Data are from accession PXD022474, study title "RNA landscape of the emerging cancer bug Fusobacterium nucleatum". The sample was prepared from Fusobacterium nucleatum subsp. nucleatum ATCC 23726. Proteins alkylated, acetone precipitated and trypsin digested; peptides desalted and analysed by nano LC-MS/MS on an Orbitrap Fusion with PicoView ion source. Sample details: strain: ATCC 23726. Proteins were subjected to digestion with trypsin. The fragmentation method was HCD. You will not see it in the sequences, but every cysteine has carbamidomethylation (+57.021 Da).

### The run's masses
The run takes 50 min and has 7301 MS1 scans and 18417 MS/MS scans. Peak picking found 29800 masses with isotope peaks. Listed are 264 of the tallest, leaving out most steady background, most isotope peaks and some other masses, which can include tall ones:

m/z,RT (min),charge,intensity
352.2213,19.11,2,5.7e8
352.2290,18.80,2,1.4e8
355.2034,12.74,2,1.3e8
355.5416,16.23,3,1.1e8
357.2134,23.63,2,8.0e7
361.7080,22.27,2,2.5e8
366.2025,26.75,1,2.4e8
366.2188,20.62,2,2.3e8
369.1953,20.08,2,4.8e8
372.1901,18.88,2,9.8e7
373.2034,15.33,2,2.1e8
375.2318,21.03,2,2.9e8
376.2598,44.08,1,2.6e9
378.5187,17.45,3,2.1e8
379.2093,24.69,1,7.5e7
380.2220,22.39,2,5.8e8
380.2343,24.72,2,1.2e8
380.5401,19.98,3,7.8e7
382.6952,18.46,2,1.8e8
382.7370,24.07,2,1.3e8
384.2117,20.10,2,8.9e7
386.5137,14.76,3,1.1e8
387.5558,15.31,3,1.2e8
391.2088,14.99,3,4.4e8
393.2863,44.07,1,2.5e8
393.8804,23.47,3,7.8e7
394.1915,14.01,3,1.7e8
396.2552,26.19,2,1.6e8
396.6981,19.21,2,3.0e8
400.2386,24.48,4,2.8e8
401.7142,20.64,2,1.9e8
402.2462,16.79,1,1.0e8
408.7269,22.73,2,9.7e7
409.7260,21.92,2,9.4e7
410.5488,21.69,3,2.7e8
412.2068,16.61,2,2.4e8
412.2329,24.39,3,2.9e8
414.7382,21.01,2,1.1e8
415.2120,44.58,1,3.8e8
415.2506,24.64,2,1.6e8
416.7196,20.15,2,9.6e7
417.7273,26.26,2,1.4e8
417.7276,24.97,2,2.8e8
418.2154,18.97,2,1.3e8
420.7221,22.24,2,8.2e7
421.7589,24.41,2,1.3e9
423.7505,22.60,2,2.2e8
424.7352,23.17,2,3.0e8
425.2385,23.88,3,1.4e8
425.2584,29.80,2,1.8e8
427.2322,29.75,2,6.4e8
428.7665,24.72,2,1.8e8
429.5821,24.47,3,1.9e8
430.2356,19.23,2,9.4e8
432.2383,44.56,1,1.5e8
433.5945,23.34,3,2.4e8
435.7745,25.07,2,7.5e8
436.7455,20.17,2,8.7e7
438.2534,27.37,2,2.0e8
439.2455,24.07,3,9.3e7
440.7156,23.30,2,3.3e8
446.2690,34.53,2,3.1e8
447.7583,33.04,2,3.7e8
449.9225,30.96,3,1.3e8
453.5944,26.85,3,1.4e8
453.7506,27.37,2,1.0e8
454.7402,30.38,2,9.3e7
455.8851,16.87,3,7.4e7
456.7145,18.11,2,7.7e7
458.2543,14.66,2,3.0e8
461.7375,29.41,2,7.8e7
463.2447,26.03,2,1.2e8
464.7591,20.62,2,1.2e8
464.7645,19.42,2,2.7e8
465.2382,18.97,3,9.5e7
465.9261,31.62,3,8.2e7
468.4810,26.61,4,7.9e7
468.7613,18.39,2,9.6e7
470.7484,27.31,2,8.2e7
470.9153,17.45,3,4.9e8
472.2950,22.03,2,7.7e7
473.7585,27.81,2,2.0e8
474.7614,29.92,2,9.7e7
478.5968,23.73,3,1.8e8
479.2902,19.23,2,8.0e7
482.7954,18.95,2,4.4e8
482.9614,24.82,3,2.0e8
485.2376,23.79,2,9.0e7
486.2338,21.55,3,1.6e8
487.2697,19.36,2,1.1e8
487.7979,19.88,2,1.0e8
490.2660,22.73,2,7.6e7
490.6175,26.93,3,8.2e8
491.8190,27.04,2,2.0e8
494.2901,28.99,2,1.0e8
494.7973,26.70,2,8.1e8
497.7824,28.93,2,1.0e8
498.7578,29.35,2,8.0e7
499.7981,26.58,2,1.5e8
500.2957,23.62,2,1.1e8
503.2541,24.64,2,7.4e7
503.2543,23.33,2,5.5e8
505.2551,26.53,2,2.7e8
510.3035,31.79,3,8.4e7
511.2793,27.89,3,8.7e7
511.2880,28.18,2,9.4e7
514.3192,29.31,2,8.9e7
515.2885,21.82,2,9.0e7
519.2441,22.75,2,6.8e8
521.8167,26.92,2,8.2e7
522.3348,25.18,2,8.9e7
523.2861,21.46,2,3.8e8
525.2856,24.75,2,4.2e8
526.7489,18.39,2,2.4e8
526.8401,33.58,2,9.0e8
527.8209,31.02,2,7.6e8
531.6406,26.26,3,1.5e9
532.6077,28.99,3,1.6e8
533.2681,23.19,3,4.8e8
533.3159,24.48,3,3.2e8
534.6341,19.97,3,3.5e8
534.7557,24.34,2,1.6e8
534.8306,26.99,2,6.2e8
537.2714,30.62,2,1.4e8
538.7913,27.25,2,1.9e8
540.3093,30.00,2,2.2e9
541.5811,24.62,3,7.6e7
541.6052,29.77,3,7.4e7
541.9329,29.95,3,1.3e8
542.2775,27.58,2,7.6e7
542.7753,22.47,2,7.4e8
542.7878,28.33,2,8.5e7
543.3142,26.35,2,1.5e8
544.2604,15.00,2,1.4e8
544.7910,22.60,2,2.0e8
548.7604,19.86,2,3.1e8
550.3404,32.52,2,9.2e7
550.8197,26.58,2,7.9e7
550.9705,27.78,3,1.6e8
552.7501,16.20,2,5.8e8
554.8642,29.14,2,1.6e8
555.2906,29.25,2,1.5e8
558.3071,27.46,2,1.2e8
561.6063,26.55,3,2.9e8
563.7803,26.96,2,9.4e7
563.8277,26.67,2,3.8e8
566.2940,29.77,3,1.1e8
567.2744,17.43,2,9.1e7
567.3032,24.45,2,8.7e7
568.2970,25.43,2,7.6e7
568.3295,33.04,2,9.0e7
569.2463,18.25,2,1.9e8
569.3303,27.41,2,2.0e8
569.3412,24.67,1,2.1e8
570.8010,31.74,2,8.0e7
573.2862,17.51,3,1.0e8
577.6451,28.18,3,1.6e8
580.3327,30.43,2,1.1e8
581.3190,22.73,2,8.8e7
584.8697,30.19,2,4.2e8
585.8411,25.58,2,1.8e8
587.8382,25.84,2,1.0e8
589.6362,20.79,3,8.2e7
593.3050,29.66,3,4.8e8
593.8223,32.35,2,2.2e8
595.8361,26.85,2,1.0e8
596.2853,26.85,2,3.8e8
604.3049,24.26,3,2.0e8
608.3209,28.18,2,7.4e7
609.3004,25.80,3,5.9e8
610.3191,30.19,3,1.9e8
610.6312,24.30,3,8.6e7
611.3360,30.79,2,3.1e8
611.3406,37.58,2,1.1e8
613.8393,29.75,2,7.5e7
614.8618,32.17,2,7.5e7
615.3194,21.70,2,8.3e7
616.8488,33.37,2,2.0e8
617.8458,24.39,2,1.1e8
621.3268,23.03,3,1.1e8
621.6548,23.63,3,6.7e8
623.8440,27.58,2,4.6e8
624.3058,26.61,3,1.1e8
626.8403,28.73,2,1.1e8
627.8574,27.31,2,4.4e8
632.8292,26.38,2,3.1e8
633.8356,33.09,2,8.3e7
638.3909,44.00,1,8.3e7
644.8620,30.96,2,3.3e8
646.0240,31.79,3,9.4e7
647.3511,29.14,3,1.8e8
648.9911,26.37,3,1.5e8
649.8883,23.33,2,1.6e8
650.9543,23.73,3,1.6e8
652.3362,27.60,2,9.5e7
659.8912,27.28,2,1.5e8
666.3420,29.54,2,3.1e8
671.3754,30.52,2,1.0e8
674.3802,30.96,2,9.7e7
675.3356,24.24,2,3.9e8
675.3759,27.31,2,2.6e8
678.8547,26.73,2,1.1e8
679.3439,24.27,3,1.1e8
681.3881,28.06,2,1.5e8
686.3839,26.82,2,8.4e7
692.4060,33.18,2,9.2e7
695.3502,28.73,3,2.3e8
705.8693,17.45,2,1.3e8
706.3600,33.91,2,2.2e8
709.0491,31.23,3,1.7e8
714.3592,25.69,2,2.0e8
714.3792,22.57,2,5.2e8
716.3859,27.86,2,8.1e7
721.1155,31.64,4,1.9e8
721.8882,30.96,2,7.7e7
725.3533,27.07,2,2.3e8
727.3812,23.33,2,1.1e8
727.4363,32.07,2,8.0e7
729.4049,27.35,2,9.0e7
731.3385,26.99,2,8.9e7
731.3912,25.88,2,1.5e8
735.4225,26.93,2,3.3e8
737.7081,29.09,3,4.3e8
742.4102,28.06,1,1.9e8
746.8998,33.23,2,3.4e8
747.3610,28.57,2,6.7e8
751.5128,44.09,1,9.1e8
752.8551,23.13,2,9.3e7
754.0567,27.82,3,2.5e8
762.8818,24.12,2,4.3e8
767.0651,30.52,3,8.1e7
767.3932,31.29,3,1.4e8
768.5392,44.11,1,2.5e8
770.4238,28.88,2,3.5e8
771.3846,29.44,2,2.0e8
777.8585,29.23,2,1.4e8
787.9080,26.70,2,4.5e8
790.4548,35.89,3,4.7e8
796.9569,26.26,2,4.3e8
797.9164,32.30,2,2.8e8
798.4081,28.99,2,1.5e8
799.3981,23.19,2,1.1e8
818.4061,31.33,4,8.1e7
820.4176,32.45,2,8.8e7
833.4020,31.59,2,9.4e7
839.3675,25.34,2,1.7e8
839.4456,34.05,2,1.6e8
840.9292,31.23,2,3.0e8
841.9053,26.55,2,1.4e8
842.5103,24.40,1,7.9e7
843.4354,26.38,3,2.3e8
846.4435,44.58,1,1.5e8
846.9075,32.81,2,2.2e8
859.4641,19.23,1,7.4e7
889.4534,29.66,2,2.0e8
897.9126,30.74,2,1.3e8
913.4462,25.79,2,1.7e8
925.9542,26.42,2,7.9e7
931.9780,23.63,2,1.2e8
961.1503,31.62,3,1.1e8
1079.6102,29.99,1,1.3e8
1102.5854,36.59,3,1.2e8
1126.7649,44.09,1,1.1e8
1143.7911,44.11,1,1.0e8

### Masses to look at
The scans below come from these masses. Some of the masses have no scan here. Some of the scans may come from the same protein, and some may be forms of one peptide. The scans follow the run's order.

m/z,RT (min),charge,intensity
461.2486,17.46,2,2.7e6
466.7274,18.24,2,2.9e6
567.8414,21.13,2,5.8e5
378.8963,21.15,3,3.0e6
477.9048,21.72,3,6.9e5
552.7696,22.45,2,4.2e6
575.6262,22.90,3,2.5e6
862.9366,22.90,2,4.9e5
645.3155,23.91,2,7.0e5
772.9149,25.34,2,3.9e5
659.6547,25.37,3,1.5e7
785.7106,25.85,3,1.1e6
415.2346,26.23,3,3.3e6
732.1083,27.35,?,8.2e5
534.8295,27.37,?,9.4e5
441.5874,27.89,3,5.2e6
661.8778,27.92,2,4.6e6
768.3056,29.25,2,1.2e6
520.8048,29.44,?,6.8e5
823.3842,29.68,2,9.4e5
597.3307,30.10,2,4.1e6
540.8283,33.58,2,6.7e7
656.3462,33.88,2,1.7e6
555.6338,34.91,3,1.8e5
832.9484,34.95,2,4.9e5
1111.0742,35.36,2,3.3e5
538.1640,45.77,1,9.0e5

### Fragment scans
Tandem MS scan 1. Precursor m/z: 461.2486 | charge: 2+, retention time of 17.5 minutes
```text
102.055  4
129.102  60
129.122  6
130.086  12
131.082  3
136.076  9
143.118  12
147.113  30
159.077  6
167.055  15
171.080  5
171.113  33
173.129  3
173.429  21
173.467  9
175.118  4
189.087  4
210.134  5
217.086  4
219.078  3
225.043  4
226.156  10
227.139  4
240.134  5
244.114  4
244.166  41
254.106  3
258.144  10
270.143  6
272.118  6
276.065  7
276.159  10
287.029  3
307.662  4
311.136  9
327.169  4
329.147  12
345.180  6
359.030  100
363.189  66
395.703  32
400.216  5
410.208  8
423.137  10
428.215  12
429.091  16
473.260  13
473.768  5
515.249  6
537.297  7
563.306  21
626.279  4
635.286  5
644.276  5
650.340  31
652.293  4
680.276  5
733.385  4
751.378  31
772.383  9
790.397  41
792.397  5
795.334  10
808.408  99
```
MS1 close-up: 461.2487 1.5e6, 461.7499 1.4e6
Peak identities: y1+ 147.113 | y2+ 276.159 | y3+ 363.189 | y5+ 563.306 | y6+ 650.340 | y7+ 751.378 | y8+ 808.408 | b2+ 171.113 | y1-H2O+ 129.102 | y1-NH3+ 130.086 | y2-H2O+ 258.144 | y3-H2O+ 345.180 | y7-H2O+ 733.385 | y8-H2O+ 790.397 | y8-H2O++ 395.703 | a2+ 143.118 | a3+ 244.166 | int(GT-CO) 131.082 | int(GT) 159.077 | int(TS) 189.087 | imm E 102.055
Peptide candidates:
1. IGTSTVSEK, high, 99%
Protein: Bifunctional protein RfaE, domain I (rfaE, D5RFR1)

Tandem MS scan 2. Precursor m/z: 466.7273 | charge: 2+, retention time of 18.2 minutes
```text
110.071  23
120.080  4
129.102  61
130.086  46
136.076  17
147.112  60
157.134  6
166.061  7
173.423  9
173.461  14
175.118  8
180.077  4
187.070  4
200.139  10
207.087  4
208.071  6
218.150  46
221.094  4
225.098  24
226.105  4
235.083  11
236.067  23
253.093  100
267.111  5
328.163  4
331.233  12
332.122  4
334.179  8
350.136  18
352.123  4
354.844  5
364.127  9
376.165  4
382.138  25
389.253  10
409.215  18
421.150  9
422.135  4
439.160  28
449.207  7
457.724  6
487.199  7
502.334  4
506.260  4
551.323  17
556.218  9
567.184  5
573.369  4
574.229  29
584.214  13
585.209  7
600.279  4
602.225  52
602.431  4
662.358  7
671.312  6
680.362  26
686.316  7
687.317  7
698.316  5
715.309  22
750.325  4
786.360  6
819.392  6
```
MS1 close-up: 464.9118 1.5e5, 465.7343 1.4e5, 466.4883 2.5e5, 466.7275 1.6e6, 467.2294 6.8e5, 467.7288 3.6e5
Peak identities: y1+ 147.112 | y2+ 218.150 | y3+ 331.233 | y5+ 551.323 | y6+ 680.362 | y7++ 409.215 | b2+ 253.093 | b3+ 382.138 | b4+ 439.160 | b5+ 602.225 | b6+ 715.309 | y1-H2O+ 129.102 | y1-NH3+ 130.086 | y2-H2O+ 200.139 | y6-H2O+ 662.358 | b2-H2O+ 235.083 | b3-H2O+ 364.127 | b4-H2O+ 421.150 | b5-H2O+ 584.214 | a2+ 225.098 | a5+ 574.229 | prec-H2O++ 457.724 | int(EG) 187.070 | int(GY) 221.094 | int(HE) 267.111 | int(GYL) 334.179 | int(EGY) 350.136 | imm H 110.071 | imm Y 136.076
Peptide candidates:
1. DHEGYLAK, high, 99%
Protein: Glutaconate CoA-transferase subunit A (gctA, D5RC25)

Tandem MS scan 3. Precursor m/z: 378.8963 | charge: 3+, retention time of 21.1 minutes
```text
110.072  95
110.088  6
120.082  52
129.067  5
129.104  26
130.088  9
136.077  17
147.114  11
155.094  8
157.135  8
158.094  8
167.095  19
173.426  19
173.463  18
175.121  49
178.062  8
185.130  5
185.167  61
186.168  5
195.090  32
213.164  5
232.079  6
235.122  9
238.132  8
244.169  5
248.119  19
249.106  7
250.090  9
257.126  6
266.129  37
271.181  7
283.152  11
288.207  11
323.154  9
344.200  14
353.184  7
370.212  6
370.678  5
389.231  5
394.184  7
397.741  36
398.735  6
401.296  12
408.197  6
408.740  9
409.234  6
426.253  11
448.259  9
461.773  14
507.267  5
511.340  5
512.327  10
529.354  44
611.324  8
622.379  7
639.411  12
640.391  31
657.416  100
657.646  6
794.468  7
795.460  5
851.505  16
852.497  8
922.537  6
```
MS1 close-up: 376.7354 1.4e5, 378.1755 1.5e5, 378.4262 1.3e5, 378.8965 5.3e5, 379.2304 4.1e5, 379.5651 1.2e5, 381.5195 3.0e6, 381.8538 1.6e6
Peak identities: y1+ 175.121 | y2+ 288.207 | y3+ 401.296 | y4+ 529.354 | y5+ 657.416 | y6+ 794.468 | y6++ 397.741 | y7+ 851.505 | y7++ 426.253 | y8+ 922.537 | y8++ 461.773 | b2+ 213.164 | y1-NH3+ 158.094 | y2-NH3+ 271.181 | y4-H2O+ 511.340 | y4-NH3+ 512.327 | y5-NH3+ 640.391 | y6-NH3++ 389.231 | a2+ 185.167 | int(AG) 129.067 | int(IA-CO) 157.135 | int(GH-CO) 167.095 | int(IA) 185.130 | int(GH) 195.090 | int(HQ-CO) 238.132 | int(QQ) 257.126 | int(HQ) 266.129 | int(GHQ) 323.154 | int(QQL) 370.212 | imm H 110.072 | a2+ iso1 186.168
Peptide candidates:
1. VIAGHQQLLR, high, 99%
Protein: Bifunctional protein RfaE, domain I (rfaE, D5RFR1)

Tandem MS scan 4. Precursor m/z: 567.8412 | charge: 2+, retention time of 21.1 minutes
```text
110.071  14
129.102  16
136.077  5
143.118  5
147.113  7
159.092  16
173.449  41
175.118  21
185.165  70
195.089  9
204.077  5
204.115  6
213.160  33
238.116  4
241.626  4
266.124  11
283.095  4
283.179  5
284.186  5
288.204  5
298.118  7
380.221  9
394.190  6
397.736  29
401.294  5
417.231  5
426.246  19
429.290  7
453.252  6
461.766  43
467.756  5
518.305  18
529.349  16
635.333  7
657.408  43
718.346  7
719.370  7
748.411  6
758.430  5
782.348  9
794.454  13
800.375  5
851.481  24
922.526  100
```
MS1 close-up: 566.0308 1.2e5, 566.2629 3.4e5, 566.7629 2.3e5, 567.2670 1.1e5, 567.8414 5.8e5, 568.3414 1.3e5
Same neutral mass as scan 3, in a different charge state and at about the same time. Recurring here: that scan's y3+, y4+, y5+, y6+, y6++, y7++, y8+ and y8++.
Peak identities: y1+ 175.118 | y2+ 288.204 | y3+ 401.294 | y4+ 529.349 | y5+ 657.408 | y6+ 794.454 | y6++ 397.736 | y7+ 851.481 | y7++ 426.246 | y8+ 922.526 | y8++ 461.766 | y9++ 518.305 | b2+ 213.160 | y8-NH3++ 453.252 | a2+ 185.165 | int(GH) 195.089 | int(HQ) 266.124 | imm H 110.071
Peptide candidates:
1. VIAGHQQLLR, high, 99%
Protein: Bifunctional protein RfaE, domain I (rfaE, D5RFR1)

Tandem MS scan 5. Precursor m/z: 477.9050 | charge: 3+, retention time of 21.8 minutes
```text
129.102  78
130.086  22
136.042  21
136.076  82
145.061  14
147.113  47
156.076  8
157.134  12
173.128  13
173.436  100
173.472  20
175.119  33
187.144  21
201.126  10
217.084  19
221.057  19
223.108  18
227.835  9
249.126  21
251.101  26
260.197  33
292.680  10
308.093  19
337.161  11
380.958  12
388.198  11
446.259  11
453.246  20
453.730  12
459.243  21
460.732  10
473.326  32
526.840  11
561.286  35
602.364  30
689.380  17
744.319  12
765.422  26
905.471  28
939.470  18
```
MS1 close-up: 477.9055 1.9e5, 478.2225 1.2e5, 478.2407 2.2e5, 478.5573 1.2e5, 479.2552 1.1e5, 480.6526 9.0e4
Peak identities: none
Peptide candidates: no peptide assigned

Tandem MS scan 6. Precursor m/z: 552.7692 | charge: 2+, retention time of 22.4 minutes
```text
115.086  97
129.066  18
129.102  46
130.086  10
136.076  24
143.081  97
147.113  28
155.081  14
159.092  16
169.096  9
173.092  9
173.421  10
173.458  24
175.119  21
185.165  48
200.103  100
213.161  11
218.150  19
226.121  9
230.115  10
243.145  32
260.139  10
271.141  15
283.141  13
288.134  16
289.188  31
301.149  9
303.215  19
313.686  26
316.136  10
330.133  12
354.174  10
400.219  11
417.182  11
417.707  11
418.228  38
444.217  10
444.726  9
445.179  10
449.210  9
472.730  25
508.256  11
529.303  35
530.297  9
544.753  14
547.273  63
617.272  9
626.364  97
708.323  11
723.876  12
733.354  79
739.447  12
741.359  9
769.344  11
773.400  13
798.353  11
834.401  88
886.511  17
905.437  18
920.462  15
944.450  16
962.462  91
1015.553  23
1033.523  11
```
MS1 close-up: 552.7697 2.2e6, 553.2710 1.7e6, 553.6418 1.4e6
Peak identities: y1+ 147.113 | y2+ 218.150 | y3+ 289.188 | y4+ 418.228 | y5+ 547.273 | y6+ 733.354 | y7+ 834.401 | y7++ 417.707 | y8+ 905.437 | y9+ 962.462 | b2+ 143.081 | b3+ 200.103 | b4+ 271.141 | y1-H2O+ 129.102 | y1-NH3+ 130.086 | y4-H2O+ 400.219 | y8-H2O++ 444.217 | y9-H2O+ 944.450 | y9-H2O++ 472.730 | b5-H2O+ 354.174 | a2+ 115.086 | a4+ 243.145 | int(AG) 129.066 | int(AT-H2O) 155.081 | int(AT) 173.092 | int(GAT) 230.115 | int(TW-CO) 260.139 | int(TW) 288.134 | int(AGAT) 301.149 | int(EEA) 330.133 | imm W 159.092
Peptide candidates:
1. AAGATWEEAAK, high, 99%
Protein: Bifunctional protein RfaE, domain I (rfaE, D5RFR1)
Further peaks fit a co-eluting peptide: LVSSEKEFLPPEKR/3 at m/z 553.64, with y1+ 175.119 | b2+ 213.161 | y2+ 303.215 | y5+ 626.364 | y6+ 739.447 | b7+ 773.400 | y7+ 886.511 | y8+ 1015.553

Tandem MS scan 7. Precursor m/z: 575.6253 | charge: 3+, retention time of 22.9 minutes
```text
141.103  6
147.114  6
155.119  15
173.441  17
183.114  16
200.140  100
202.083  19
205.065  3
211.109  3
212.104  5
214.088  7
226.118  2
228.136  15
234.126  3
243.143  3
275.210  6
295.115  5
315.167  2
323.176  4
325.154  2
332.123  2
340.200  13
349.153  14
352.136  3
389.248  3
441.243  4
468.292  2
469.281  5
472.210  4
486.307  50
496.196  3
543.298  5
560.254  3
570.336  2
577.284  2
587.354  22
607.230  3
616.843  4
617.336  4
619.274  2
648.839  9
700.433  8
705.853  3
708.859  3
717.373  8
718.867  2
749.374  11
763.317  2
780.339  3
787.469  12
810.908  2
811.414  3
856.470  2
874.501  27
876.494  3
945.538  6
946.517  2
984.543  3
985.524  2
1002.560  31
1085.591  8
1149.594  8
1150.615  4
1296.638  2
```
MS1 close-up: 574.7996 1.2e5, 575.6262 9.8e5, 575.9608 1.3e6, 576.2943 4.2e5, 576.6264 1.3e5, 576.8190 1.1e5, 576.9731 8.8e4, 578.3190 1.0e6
Peak identities: y1+ 147.114 | y2+ 275.210 | y3+ 389.248 | y4+ 486.307 | y5+ 587.354 | y6+ 700.433 | y7+ 787.469 | y8+ 874.501 | y9+ 945.538 | y10+ 1002.560 | y11+ 1149.594 | y12+ 1296.638 | y12++ 648.839 | y13++ 705.853 | y14++ 749.374 | b2+ 228.136 | b3+ 315.167 | b7+ 780.339 | y4-H2O+ 468.292 | y4-NH3+ 469.281 | y5-NH3+ 570.336 | y10-H2O+ 984.543 | y10-NH3+ 985.524 | y11-CH4SO+ 1085.591 | y14-CH4SO++ 717.373 | b2-NH3+ 211.109 | b7-NH3+ 763.317 | a2+ 200.140 | int(SN) 202.083 | int(M[Oxidation]G) 205.065 | int(PN) 212.104 | int(PNK) 340.200 | int(SNF) 349.153 | int(FM[Oxidation]G) 352.136
Peptide candidates:
1. NISNFM[Oxidation]GASSITPNKK, high, 99%
Protein: Bifunctional protein RfaE, domain I (rfaE, D5RFR1)

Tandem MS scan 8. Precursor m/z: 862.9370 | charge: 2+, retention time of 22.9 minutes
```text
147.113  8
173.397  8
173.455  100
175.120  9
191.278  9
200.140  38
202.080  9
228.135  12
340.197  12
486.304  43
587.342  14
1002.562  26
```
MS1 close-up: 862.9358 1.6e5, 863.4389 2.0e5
The same neutral mass as scan 7, at another charge and at about the same time. The peaks in common include that scan's b2+, y1+, y4+, y5+ and y10+.
Peak identities: y1+ 147.113 | y4+ 486.304 | y5+ 587.342 | y10+ 1002.562 | b2+ 228.135 | a2+ 200.140 | int(PNK) 340.197
Peptide candidates:
1. NISNFM[Oxidation]GASSITPNKK, fairly high, 90%
Protein: Bifunctional protein RfaE, domain I (rfaE, D5RFR1)

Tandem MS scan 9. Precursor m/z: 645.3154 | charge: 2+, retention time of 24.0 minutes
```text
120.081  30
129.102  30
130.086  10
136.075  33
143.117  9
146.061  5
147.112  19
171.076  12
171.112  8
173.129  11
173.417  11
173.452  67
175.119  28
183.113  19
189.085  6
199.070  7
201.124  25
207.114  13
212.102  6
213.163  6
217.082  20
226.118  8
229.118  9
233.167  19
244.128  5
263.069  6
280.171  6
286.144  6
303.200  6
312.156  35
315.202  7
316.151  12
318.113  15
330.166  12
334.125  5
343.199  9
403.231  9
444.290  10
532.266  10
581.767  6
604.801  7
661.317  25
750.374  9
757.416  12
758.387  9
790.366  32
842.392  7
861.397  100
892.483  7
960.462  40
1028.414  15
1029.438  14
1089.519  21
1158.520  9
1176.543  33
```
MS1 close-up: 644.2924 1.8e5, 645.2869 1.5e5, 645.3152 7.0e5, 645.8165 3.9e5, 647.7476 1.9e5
Peak identities: y1+ 175.119 | y3+ 403.231 | y4+ 532.266 | y5+ 661.317 | y6+ 790.366 | y7+ 861.397 | y8+ 960.462 | y9+ 1089.519 | y10+ 1176.543 | b2+ 201.124 | b3+ 330.166 | y10-H2O+ 1158.520 | b2-H2O+ 183.113 | b3-H2O+ 312.156 | a2+ 173.129 | int(VA-CO) 143.117 | int(VA) 171.112 | int(SE-H2O) 199.070 | int(SE) 217.082 | int(EV) 229.118 | int(SEV) 316.151
Peptide candidates:
1. ISEVAEEELDR, high, 99%
Protein: Putative NADH oxidase (HMPREF0397_0612, D5RBM7)

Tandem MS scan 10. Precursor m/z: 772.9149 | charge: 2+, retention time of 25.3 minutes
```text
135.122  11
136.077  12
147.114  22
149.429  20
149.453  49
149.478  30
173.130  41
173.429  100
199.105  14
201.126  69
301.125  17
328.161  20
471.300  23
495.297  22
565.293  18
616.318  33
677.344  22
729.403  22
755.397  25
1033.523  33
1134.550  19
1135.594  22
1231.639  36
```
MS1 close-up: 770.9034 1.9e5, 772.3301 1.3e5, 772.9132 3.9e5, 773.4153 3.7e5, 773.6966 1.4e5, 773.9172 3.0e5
Peak identities: y1+ 147.114 | y6+ 677.344 | y9+ 1033.523 | y10+ 1134.550 | y11+ 1231.639 | y11++ 616.318 | b2+ 201.126 | b7+ 755.397 | a2+ 173.130
Peptide candidates:
1. TVLPTN[Deamidated]QIEQVSSK, medium, 80%
2. TVLPTNQ[Deamidated]IEQVSSK, very low, 15%
The peaks do not settle the modification site.
Protein: Carbamoyl phosphate synthase small chain (carA, Q8RG87)

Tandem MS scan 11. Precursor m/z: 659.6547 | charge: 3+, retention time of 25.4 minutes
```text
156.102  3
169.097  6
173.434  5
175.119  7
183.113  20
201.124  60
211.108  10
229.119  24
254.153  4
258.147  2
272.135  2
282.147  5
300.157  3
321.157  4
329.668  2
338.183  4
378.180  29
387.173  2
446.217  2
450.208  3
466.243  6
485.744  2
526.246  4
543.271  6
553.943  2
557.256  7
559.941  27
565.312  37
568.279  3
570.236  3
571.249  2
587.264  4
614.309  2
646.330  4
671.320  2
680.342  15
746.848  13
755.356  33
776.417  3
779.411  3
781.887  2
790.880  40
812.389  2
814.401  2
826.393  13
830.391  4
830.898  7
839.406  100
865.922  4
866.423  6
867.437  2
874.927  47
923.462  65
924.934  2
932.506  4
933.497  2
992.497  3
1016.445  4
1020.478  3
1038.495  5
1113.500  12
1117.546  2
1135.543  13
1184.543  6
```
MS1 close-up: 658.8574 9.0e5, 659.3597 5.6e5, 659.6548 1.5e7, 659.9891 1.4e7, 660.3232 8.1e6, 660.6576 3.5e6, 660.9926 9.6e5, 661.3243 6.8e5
Peak identities: none
Peptide candidates: unidentified

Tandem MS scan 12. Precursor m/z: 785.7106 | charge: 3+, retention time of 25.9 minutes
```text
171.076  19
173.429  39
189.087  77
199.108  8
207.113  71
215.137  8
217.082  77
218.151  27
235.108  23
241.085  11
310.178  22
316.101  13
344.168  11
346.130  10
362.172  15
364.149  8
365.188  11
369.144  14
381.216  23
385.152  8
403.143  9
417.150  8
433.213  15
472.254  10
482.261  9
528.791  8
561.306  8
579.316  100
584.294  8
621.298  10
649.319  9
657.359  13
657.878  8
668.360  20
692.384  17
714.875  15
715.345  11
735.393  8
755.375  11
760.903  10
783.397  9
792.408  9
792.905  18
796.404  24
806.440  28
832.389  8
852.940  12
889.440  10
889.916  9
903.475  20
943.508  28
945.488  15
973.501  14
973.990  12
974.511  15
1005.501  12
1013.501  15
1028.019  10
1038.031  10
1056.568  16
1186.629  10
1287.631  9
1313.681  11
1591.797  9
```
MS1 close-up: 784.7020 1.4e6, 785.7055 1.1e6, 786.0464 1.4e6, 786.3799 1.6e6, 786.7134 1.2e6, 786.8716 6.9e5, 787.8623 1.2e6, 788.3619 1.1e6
Peak identities: y2+ 218.151 | y3+ 381.216 | y4+ 482.261 | y5+ 579.316 | y7+ 806.440 | y8+ 943.508 | y8++ 472.254 | y9+ 1056.568 | y9++ 528.791 | y11++ 657.359 | y12++ 714.875 | y13+ 1591.797 | y13++ 796.404 | y14++ 852.940 | y15++ 903.475 | y17++ 1005.501 | b2+ 217.082 | b3+ 346.130 | b4+ 403.143 | y5-H2O+ 561.306 | y17-CH4SO++ 973.501 | a2+ 189.087 | int(PT) 199.108 | int(YA-CO) 207.113 | int(TL) 215.137 | int(YA) 235.108 | int(M[Oxidation]TL) 362.172
Peptide candidates:
1. SEEGM[Oxidation]TLYDKEIHNIPTYAK, high, 99%
Protein: Bifunctional protein RfaE, domain I (rfaE, D5RFR1)

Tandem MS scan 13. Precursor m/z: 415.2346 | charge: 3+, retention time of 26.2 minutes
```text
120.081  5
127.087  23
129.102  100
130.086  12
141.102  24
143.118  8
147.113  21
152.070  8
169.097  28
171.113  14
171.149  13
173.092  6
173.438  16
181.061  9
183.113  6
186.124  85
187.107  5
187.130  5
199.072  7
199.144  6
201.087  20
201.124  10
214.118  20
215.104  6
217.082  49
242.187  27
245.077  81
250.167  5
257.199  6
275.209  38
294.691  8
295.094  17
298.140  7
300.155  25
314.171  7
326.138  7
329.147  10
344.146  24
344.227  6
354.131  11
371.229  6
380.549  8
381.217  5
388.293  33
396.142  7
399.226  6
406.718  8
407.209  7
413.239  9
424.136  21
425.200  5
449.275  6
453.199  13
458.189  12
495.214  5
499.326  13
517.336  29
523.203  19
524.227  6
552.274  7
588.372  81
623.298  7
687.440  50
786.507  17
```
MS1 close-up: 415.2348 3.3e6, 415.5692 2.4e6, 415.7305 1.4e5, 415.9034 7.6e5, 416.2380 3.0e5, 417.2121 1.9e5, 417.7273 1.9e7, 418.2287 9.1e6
Peak identities: y1+ 147.113 | y2+ 275.209 | y3+ 388.293 | y4+ 517.336 | y5+ 588.372 | y5++ 294.691 | y6+ 687.440 | y6++ 344.227 | y7+ 786.507 | b2+ 214.118 | b3+ 329.147 | b4+ 458.189 | y1-H2O+ 129.102 | y1-NH3+ 130.086 | y2-H2O+ 257.199 | y4-H2O+ 499.326 | y4-H2O++ 250.167 | y8-H2O++ 449.275 | a2+ 186.124 | int(VAE) 300.155 | int(AEL) 314.171 | int(VDE-H2O) 326.138 | int(VDE) 344.146 | int(ELK) 371.229 | int(EVVA) 399.226 | int(VAEL) 413.239
Peptide candidates:
1. NVDEVVAELKK, high, 99%
Protein: Carbamoyl phosphate synthase small chain (carA, Q8RG87)

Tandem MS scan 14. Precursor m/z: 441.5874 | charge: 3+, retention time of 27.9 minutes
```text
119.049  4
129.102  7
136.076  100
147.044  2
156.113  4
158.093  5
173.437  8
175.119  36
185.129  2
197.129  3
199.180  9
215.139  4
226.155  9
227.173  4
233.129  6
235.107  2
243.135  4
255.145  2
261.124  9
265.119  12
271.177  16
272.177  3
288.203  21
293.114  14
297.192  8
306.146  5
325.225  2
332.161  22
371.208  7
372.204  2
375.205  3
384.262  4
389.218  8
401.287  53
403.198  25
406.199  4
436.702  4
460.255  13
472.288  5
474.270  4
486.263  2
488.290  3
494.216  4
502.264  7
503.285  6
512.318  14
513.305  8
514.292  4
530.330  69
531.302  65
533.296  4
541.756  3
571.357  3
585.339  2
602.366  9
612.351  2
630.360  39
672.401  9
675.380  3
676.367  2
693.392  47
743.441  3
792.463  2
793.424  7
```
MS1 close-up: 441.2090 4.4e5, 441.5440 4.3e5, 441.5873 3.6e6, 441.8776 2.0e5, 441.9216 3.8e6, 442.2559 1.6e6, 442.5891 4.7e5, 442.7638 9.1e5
Peak identities: y1+ 175.119 | y2+ 288.203 | y3+ 401.287 | y4+ 530.330 | y5+ 693.392 | y6+ 792.463 | b2+ 226.155 | b3+ 389.218 | b4+ 460.255 | b6+ 630.360 | b7+ 793.424 | y1-NH3+ 158.093 | y2-NH3+ 271.177 | y3-NH3+ 384.262 | y4-H2O+ 512.318 | y4-NH3+ 513.305 | y5-H2O+ 675.380 | y5-NH3+ 676.367 | b3-H2O+ 371.208 | b6-H2O+ 612.351 | a6+ 602.366 | int(II-CO) 199.180 | int(EI-CO) 215.139 | int(II) 227.173 | int(PY-CO) 233.129 | int(YA) 235.107 | int(EI) 243.135 | int(PY) 261.124 | int(YE-CO) 265.119 | int(YE) 293.114 | int(YAA) 306.146 | int(PYA) 332.161 | int(PYAA) 403.198 | int(YEI) 406.199 | int(PYAAV) 502.264 | imm Y 136.076
Peptide candidates:
1. KPYAAVYEIIR, high, 99%
Protein: Glutaconate CoA-transferase subunit A (gctA, D5RC25)

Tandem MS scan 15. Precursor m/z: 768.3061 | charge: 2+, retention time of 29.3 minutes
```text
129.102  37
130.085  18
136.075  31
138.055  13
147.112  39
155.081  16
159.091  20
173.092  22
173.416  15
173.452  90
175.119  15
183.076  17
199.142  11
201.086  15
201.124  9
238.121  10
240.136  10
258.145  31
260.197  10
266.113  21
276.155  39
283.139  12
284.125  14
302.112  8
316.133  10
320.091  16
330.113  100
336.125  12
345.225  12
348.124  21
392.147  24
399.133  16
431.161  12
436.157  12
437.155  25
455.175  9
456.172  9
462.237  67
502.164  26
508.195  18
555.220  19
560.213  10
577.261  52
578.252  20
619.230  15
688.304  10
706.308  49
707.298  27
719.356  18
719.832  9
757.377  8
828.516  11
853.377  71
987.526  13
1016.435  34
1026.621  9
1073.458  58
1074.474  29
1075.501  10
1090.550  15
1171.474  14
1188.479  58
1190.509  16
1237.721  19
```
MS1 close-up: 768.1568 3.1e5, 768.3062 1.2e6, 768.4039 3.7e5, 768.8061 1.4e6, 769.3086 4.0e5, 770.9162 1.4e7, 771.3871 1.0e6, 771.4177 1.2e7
Peak identities: y1+ 147.112 | y2+ 276.155 | y3+ 462.237 | y4+ 577.261 | y5+ 706.308 | y6+ 853.377 | y7+ 1016.435 | y8+ 1073.458 | y9+ 1188.479 | b2+ 201.086 | b3+ 348.124 | y1-H2O+ 129.102 | y1-NH3+ 130.085 | y2-H2O+ 258.145 | y5-H2O+ 688.304 | y9-NH3+ 1171.474 | b2-H2O+ 183.076 | b3-CH4SO+ 284.125 | b3-H2O+ 330.113 | b5-CH4SO+ 456.172 | b5-H2O+ 502.164 | a2+ 173.092 | int(DW) 302.112 | int(M[Oxidation]N[Deamidated]G) 320.091 | int(FED) 392.147 | imm Y 136.075 | imm W 159.091
Peptide candidates:
1. EAM[Oxidation]N[Deamidated]GYFEDWEK, fairly high, 90%
Protein: arsenite-transporting ATPase (arsA, D5REL5)

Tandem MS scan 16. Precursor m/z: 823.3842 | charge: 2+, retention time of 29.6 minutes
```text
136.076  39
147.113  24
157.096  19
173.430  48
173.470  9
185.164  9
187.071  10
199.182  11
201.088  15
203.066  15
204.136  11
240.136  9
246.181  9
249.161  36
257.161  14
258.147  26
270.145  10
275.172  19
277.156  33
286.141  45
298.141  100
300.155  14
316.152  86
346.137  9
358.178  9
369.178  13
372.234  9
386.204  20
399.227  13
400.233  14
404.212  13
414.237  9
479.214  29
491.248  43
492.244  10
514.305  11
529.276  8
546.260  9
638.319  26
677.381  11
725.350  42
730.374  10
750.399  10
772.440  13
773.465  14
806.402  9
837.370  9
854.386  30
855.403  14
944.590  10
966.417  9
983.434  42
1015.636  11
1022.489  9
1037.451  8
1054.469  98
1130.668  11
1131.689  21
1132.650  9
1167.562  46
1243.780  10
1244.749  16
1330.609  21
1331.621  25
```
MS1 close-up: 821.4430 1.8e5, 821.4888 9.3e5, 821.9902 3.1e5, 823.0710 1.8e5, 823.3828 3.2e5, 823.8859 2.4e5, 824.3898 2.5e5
Peak identities: y1+ 147.113 | y2+ 275.172 | y3+ 404.212 | y4+ 491.248 | y5+ 638.319 | y6+ 725.350 | y7+ 854.386 | y8+ 983.434 | y9+ 1054.469 | y10+ 1167.562 | y11+ 1330.609 | b2+ 203.066 | b3+ 316.152 | b4+ 479.214 | y2-H2O+ 257.161 | y2-NH3+ 258.147 | y3-H2O+ 386.204 | y7-NH3+ 837.370 | y8-NH3+ 966.417 | y9-NH3+ 1037.451 | b3-H2O+ 298.141 | int(AE) 201.088 | int(IY-CO) 249.161 | int(IY) 277.156 | imm Y 136.076 | y11+ iso1 1331.621
Peptide candidates:
1. DSIYLAEESFSEQK, high, 99%
Protein: arsenite-transporting ATPase (arsA, D5REL5)

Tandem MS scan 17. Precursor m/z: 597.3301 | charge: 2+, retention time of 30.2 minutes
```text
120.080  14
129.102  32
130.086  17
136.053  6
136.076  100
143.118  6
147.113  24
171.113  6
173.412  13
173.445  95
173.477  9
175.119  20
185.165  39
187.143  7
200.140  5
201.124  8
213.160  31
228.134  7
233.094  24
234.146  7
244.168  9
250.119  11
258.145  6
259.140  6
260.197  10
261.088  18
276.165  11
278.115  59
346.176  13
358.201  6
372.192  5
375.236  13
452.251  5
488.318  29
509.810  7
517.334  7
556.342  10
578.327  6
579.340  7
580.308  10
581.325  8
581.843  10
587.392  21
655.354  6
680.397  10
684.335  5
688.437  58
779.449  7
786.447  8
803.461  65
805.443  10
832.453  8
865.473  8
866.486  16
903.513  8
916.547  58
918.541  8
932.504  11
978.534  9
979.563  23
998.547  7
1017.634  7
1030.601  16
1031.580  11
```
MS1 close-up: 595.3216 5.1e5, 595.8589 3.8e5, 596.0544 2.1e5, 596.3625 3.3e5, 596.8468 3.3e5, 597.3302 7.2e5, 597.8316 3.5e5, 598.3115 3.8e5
Peak identities: y1+ 175.119 | y2+ 276.165 | y3+ 375.236 | y4+ 488.318 | y5+ 587.392 | y6+ 688.437 | y7+ 803.461 | y8+ 916.547 | y9+ 1030.601 | b2+ 278.115 | y2-NH3+ 259.140 | y7-NH3+ 786.447 | b2-NH3+ 261.088 | a2+ 250.119 | int(VL-CO) 185.165 | int(NL-CO) 200.140 | int(TV) 201.124 | int(VL) 213.160 | int(NL) 228.134 | imm Y 136.076
Peptide candidates:
1. YNLDTVLVTR, high, 99%
Protein: Bifunctional protein RfaE, domain I (rfaE, D5RFR1)

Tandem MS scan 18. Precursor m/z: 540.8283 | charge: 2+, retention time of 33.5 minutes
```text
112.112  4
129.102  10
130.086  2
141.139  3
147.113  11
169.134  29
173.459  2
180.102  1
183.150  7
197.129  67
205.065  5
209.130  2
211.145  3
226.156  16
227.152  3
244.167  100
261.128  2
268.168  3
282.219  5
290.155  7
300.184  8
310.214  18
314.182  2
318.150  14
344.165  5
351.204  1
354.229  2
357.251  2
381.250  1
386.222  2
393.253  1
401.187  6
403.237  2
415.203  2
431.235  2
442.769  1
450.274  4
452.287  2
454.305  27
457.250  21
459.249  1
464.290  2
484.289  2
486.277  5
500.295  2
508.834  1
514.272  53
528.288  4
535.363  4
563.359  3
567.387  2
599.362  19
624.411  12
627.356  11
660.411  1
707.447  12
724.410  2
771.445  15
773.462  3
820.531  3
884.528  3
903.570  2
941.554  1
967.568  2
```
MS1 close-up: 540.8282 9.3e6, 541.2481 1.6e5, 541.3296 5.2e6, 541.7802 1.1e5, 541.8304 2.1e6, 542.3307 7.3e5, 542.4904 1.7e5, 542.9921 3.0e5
Peak identities: none
Peptide candidates: none found

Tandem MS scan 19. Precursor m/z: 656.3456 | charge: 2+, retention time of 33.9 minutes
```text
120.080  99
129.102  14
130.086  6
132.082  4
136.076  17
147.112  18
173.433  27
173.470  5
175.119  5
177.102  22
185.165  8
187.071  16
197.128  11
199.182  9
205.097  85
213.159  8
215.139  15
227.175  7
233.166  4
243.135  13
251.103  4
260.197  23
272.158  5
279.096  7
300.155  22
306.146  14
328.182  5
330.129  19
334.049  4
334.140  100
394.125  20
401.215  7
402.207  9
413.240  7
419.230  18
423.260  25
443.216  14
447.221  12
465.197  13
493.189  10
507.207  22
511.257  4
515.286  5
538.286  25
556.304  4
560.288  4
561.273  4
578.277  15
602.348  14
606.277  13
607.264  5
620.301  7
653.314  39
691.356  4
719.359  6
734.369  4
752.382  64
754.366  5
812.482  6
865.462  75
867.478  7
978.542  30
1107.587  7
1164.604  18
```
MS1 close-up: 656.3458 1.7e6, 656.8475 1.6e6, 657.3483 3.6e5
Peak identities: y1+ 147.112 | y2+ 260.197 | y3+ 423.260 | y4+ 538.286 | y5+ 653.314 | y6+ 752.382 | y7+ 865.462 | y8+ 978.542 | y9+ 1107.587 | y10+ 1164.604 | b2+ 205.097 | b3+ 334.140 | b4+ 447.221 | y1-H2O+ 129.102 | y1-NH3+ 130.086 | y6-H2O+ 734.369 | a2+ 177.102 | a3+ 306.146 | a4+ 419.230 | int(LV-CO) 185.165 | int(GE) 187.071 | int(IL-CO) 199.182 | int(LV) 213.159 | int(EI-CO) 215.139 | int(IL) 227.175 | int(EI) 243.135 | int(DY-CO) 251.103 | int(DY) 279.096 | int(GEI) 300.155 | int(VDD) 330.129 | int(DDY) 394.125 | int(GEIL) 413.240 | int(LVDD) 443.216 | int(VDDY) 493.189 | int(DDYL) 507.207 | imm F 120.080 | imm Y 136.076
Peptide candidates:
1. FGEILVDDYLK, high, 99%
Protein: Pyridine nucleotide-disulfide oxidoreductase (HMPREF0397_1349, D5RDR4)

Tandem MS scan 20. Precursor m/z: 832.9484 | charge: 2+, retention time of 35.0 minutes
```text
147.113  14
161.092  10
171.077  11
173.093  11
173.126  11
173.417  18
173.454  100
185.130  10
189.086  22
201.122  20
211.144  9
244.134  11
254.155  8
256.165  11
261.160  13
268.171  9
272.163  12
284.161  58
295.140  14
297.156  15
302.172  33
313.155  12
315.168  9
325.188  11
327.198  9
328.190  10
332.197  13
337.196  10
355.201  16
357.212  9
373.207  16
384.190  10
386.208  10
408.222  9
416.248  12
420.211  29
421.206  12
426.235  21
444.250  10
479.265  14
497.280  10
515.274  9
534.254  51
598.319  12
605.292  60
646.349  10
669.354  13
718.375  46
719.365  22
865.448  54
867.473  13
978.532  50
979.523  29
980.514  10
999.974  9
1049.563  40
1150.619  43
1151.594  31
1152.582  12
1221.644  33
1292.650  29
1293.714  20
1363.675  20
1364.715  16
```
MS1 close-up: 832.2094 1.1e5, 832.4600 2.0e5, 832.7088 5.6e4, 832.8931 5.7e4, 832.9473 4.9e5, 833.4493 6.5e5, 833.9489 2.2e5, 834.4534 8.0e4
Peak identities: y1+ 147.113 | y4+ 420.211 | y5+ 534.254 | y6+ 605.292 | y7+ 718.375 | y8+ 865.448 | y9+ 978.532 | y10+ 1049.563 | y11+ 1150.619 | y12+ 1221.644 | b2+ 189.086 | b3+ 302.172 | b4+ 373.207 | b5+ 444.250 | b6+ 515.274 | y3-H2O+ 315.168 | b2-H2O+ 171.077 | b3-H2O+ 284.161 | b4-H2O+ 355.201 | b5-H2O+ 426.235 | b6-H2O+ 497.280 | b7-H2O+ 598.319 | b8-H2O+ 669.354 | a2+ 161.092 | int(AT) 173.093 | int(IA) 185.130 | int(SI) 201.122 | int(IAA) 256.165 | int(LF) 261.160 | int(SIA) 272.163 | int(ALF) 332.197 | int(ATAL) 357.212 | int(LANS) 386.208
Peptide candidates:
1. TSIAAATALFLANSGEK, high, 99%
Protein: arsenite-transporting ATPase (arsA, D5REL5)

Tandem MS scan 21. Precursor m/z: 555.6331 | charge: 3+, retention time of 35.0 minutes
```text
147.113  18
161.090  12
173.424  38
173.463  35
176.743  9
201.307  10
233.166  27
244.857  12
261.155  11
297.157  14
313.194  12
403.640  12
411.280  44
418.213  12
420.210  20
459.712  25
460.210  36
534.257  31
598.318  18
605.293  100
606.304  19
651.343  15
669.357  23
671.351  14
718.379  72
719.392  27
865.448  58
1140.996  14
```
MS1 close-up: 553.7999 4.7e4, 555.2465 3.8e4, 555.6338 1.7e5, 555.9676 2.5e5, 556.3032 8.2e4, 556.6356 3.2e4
The same neutral mass as scan 20, at another charge and at about the same time. Recurring here: scan 20's y1+, y4+, y5+, y6+, y7+ and y8+.
Peak identities: y1+ 147.113 | y4+ 420.210 | y5+ 534.257 | y6+ 605.293 | y7+ 718.379 | y8+ 865.448 | b7-H2O+ 598.318 | b8-H2O+ 669.357
Peptide candidates:
1. TSIAAATALFLANSGEK, fairly high, 90%
Protein: arsenite-transporting ATPase (arsA, D5REL5)

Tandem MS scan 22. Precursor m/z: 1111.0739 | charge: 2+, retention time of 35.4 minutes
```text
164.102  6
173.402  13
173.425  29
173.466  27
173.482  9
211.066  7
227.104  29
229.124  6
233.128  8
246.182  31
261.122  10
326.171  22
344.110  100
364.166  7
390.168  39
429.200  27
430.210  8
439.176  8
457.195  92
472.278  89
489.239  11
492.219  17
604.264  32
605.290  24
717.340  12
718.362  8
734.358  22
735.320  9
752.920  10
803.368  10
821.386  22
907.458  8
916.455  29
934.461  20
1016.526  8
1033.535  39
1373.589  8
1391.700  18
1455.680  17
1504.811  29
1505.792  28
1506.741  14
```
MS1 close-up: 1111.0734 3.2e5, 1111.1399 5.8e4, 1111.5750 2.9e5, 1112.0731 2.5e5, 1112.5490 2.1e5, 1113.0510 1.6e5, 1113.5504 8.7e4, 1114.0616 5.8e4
Peak identities: none
Peptide candidates: no confident match

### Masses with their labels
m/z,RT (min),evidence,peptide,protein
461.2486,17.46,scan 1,IGTSTVSEK,rfaE
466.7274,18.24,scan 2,DHEGYLAK,gctA
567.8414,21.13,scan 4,VIAGHQQLLR,rfaE
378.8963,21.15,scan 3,VIAGHQQLLR,rfaE
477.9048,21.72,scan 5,unassigned,-
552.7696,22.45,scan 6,AAGATWEEAAK,rfaE
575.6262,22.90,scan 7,NISNFM[Oxidation]GASSITPNKK,rfaE
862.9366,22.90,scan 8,NISNFM[Oxidation]GASSITPNKK,rfaE
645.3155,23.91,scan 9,ISEVAEEELDR,Putative NADH oxidase (D5RBM7)
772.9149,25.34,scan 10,TVLPTN[Deamidated]QIEQVSSK (site uncertain),carA
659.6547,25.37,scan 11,unassigned,-
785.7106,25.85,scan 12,SEEGM[Oxidation]TLYDKEIHNIPTYAK,rfaE
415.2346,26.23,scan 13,NVDEVVAELKK,carA
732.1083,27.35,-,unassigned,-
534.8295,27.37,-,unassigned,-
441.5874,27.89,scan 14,KPYAAVYEIIR,gctA
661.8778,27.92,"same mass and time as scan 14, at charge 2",KPYAAVYEIIR,gctA
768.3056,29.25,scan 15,EAM[Oxidation]N[Deamidated]GYFEDWEK,arsA
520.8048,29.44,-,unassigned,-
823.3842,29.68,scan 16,DSIYLAEESFSEQK,arsA
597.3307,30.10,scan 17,YNLDTVLVTR,rfaE
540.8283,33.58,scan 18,unassigned,-
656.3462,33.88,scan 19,FGEILVDDYLK,Pyridine nucleotide-disulfide oxidoreductase (D5RDR4)
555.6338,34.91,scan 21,TSIAAATALFLANSGEK,arsA
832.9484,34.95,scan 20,TSIAAATALFLANSGEK,arsA
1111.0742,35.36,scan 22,unassigned,-
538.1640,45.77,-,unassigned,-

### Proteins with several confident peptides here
- Scans 1, 3, 4, 6, 7, 8, 12 and 17: 6 peptides of Bifunctional protein RfaE, domain I (rfaE, D5RFR1). These scans cover residues 110-119, 187-202, 227-256, 277-287 and 300-308 of its 326 residues.
- Scans 2 and 14: 2 peptides of Glutaconate CoA-transferase subunit A (gctA, D5RC25). These scans cover residues 31-41 and 288-295 of its 321 residues.
- Scans 10 and 13: 2 peptides of Carbamoyl phosphate synthase small chain (carA, Q8RG87). These scans cover residues 137-161 of its 358 residues.
- Scans 15, 16, 20 and 21: 3 peptides of arsenite-transporting ATPase (arsA, D5REL5). These scans cover residues 15-31, 249-260 and 264-277 of its 388 residues.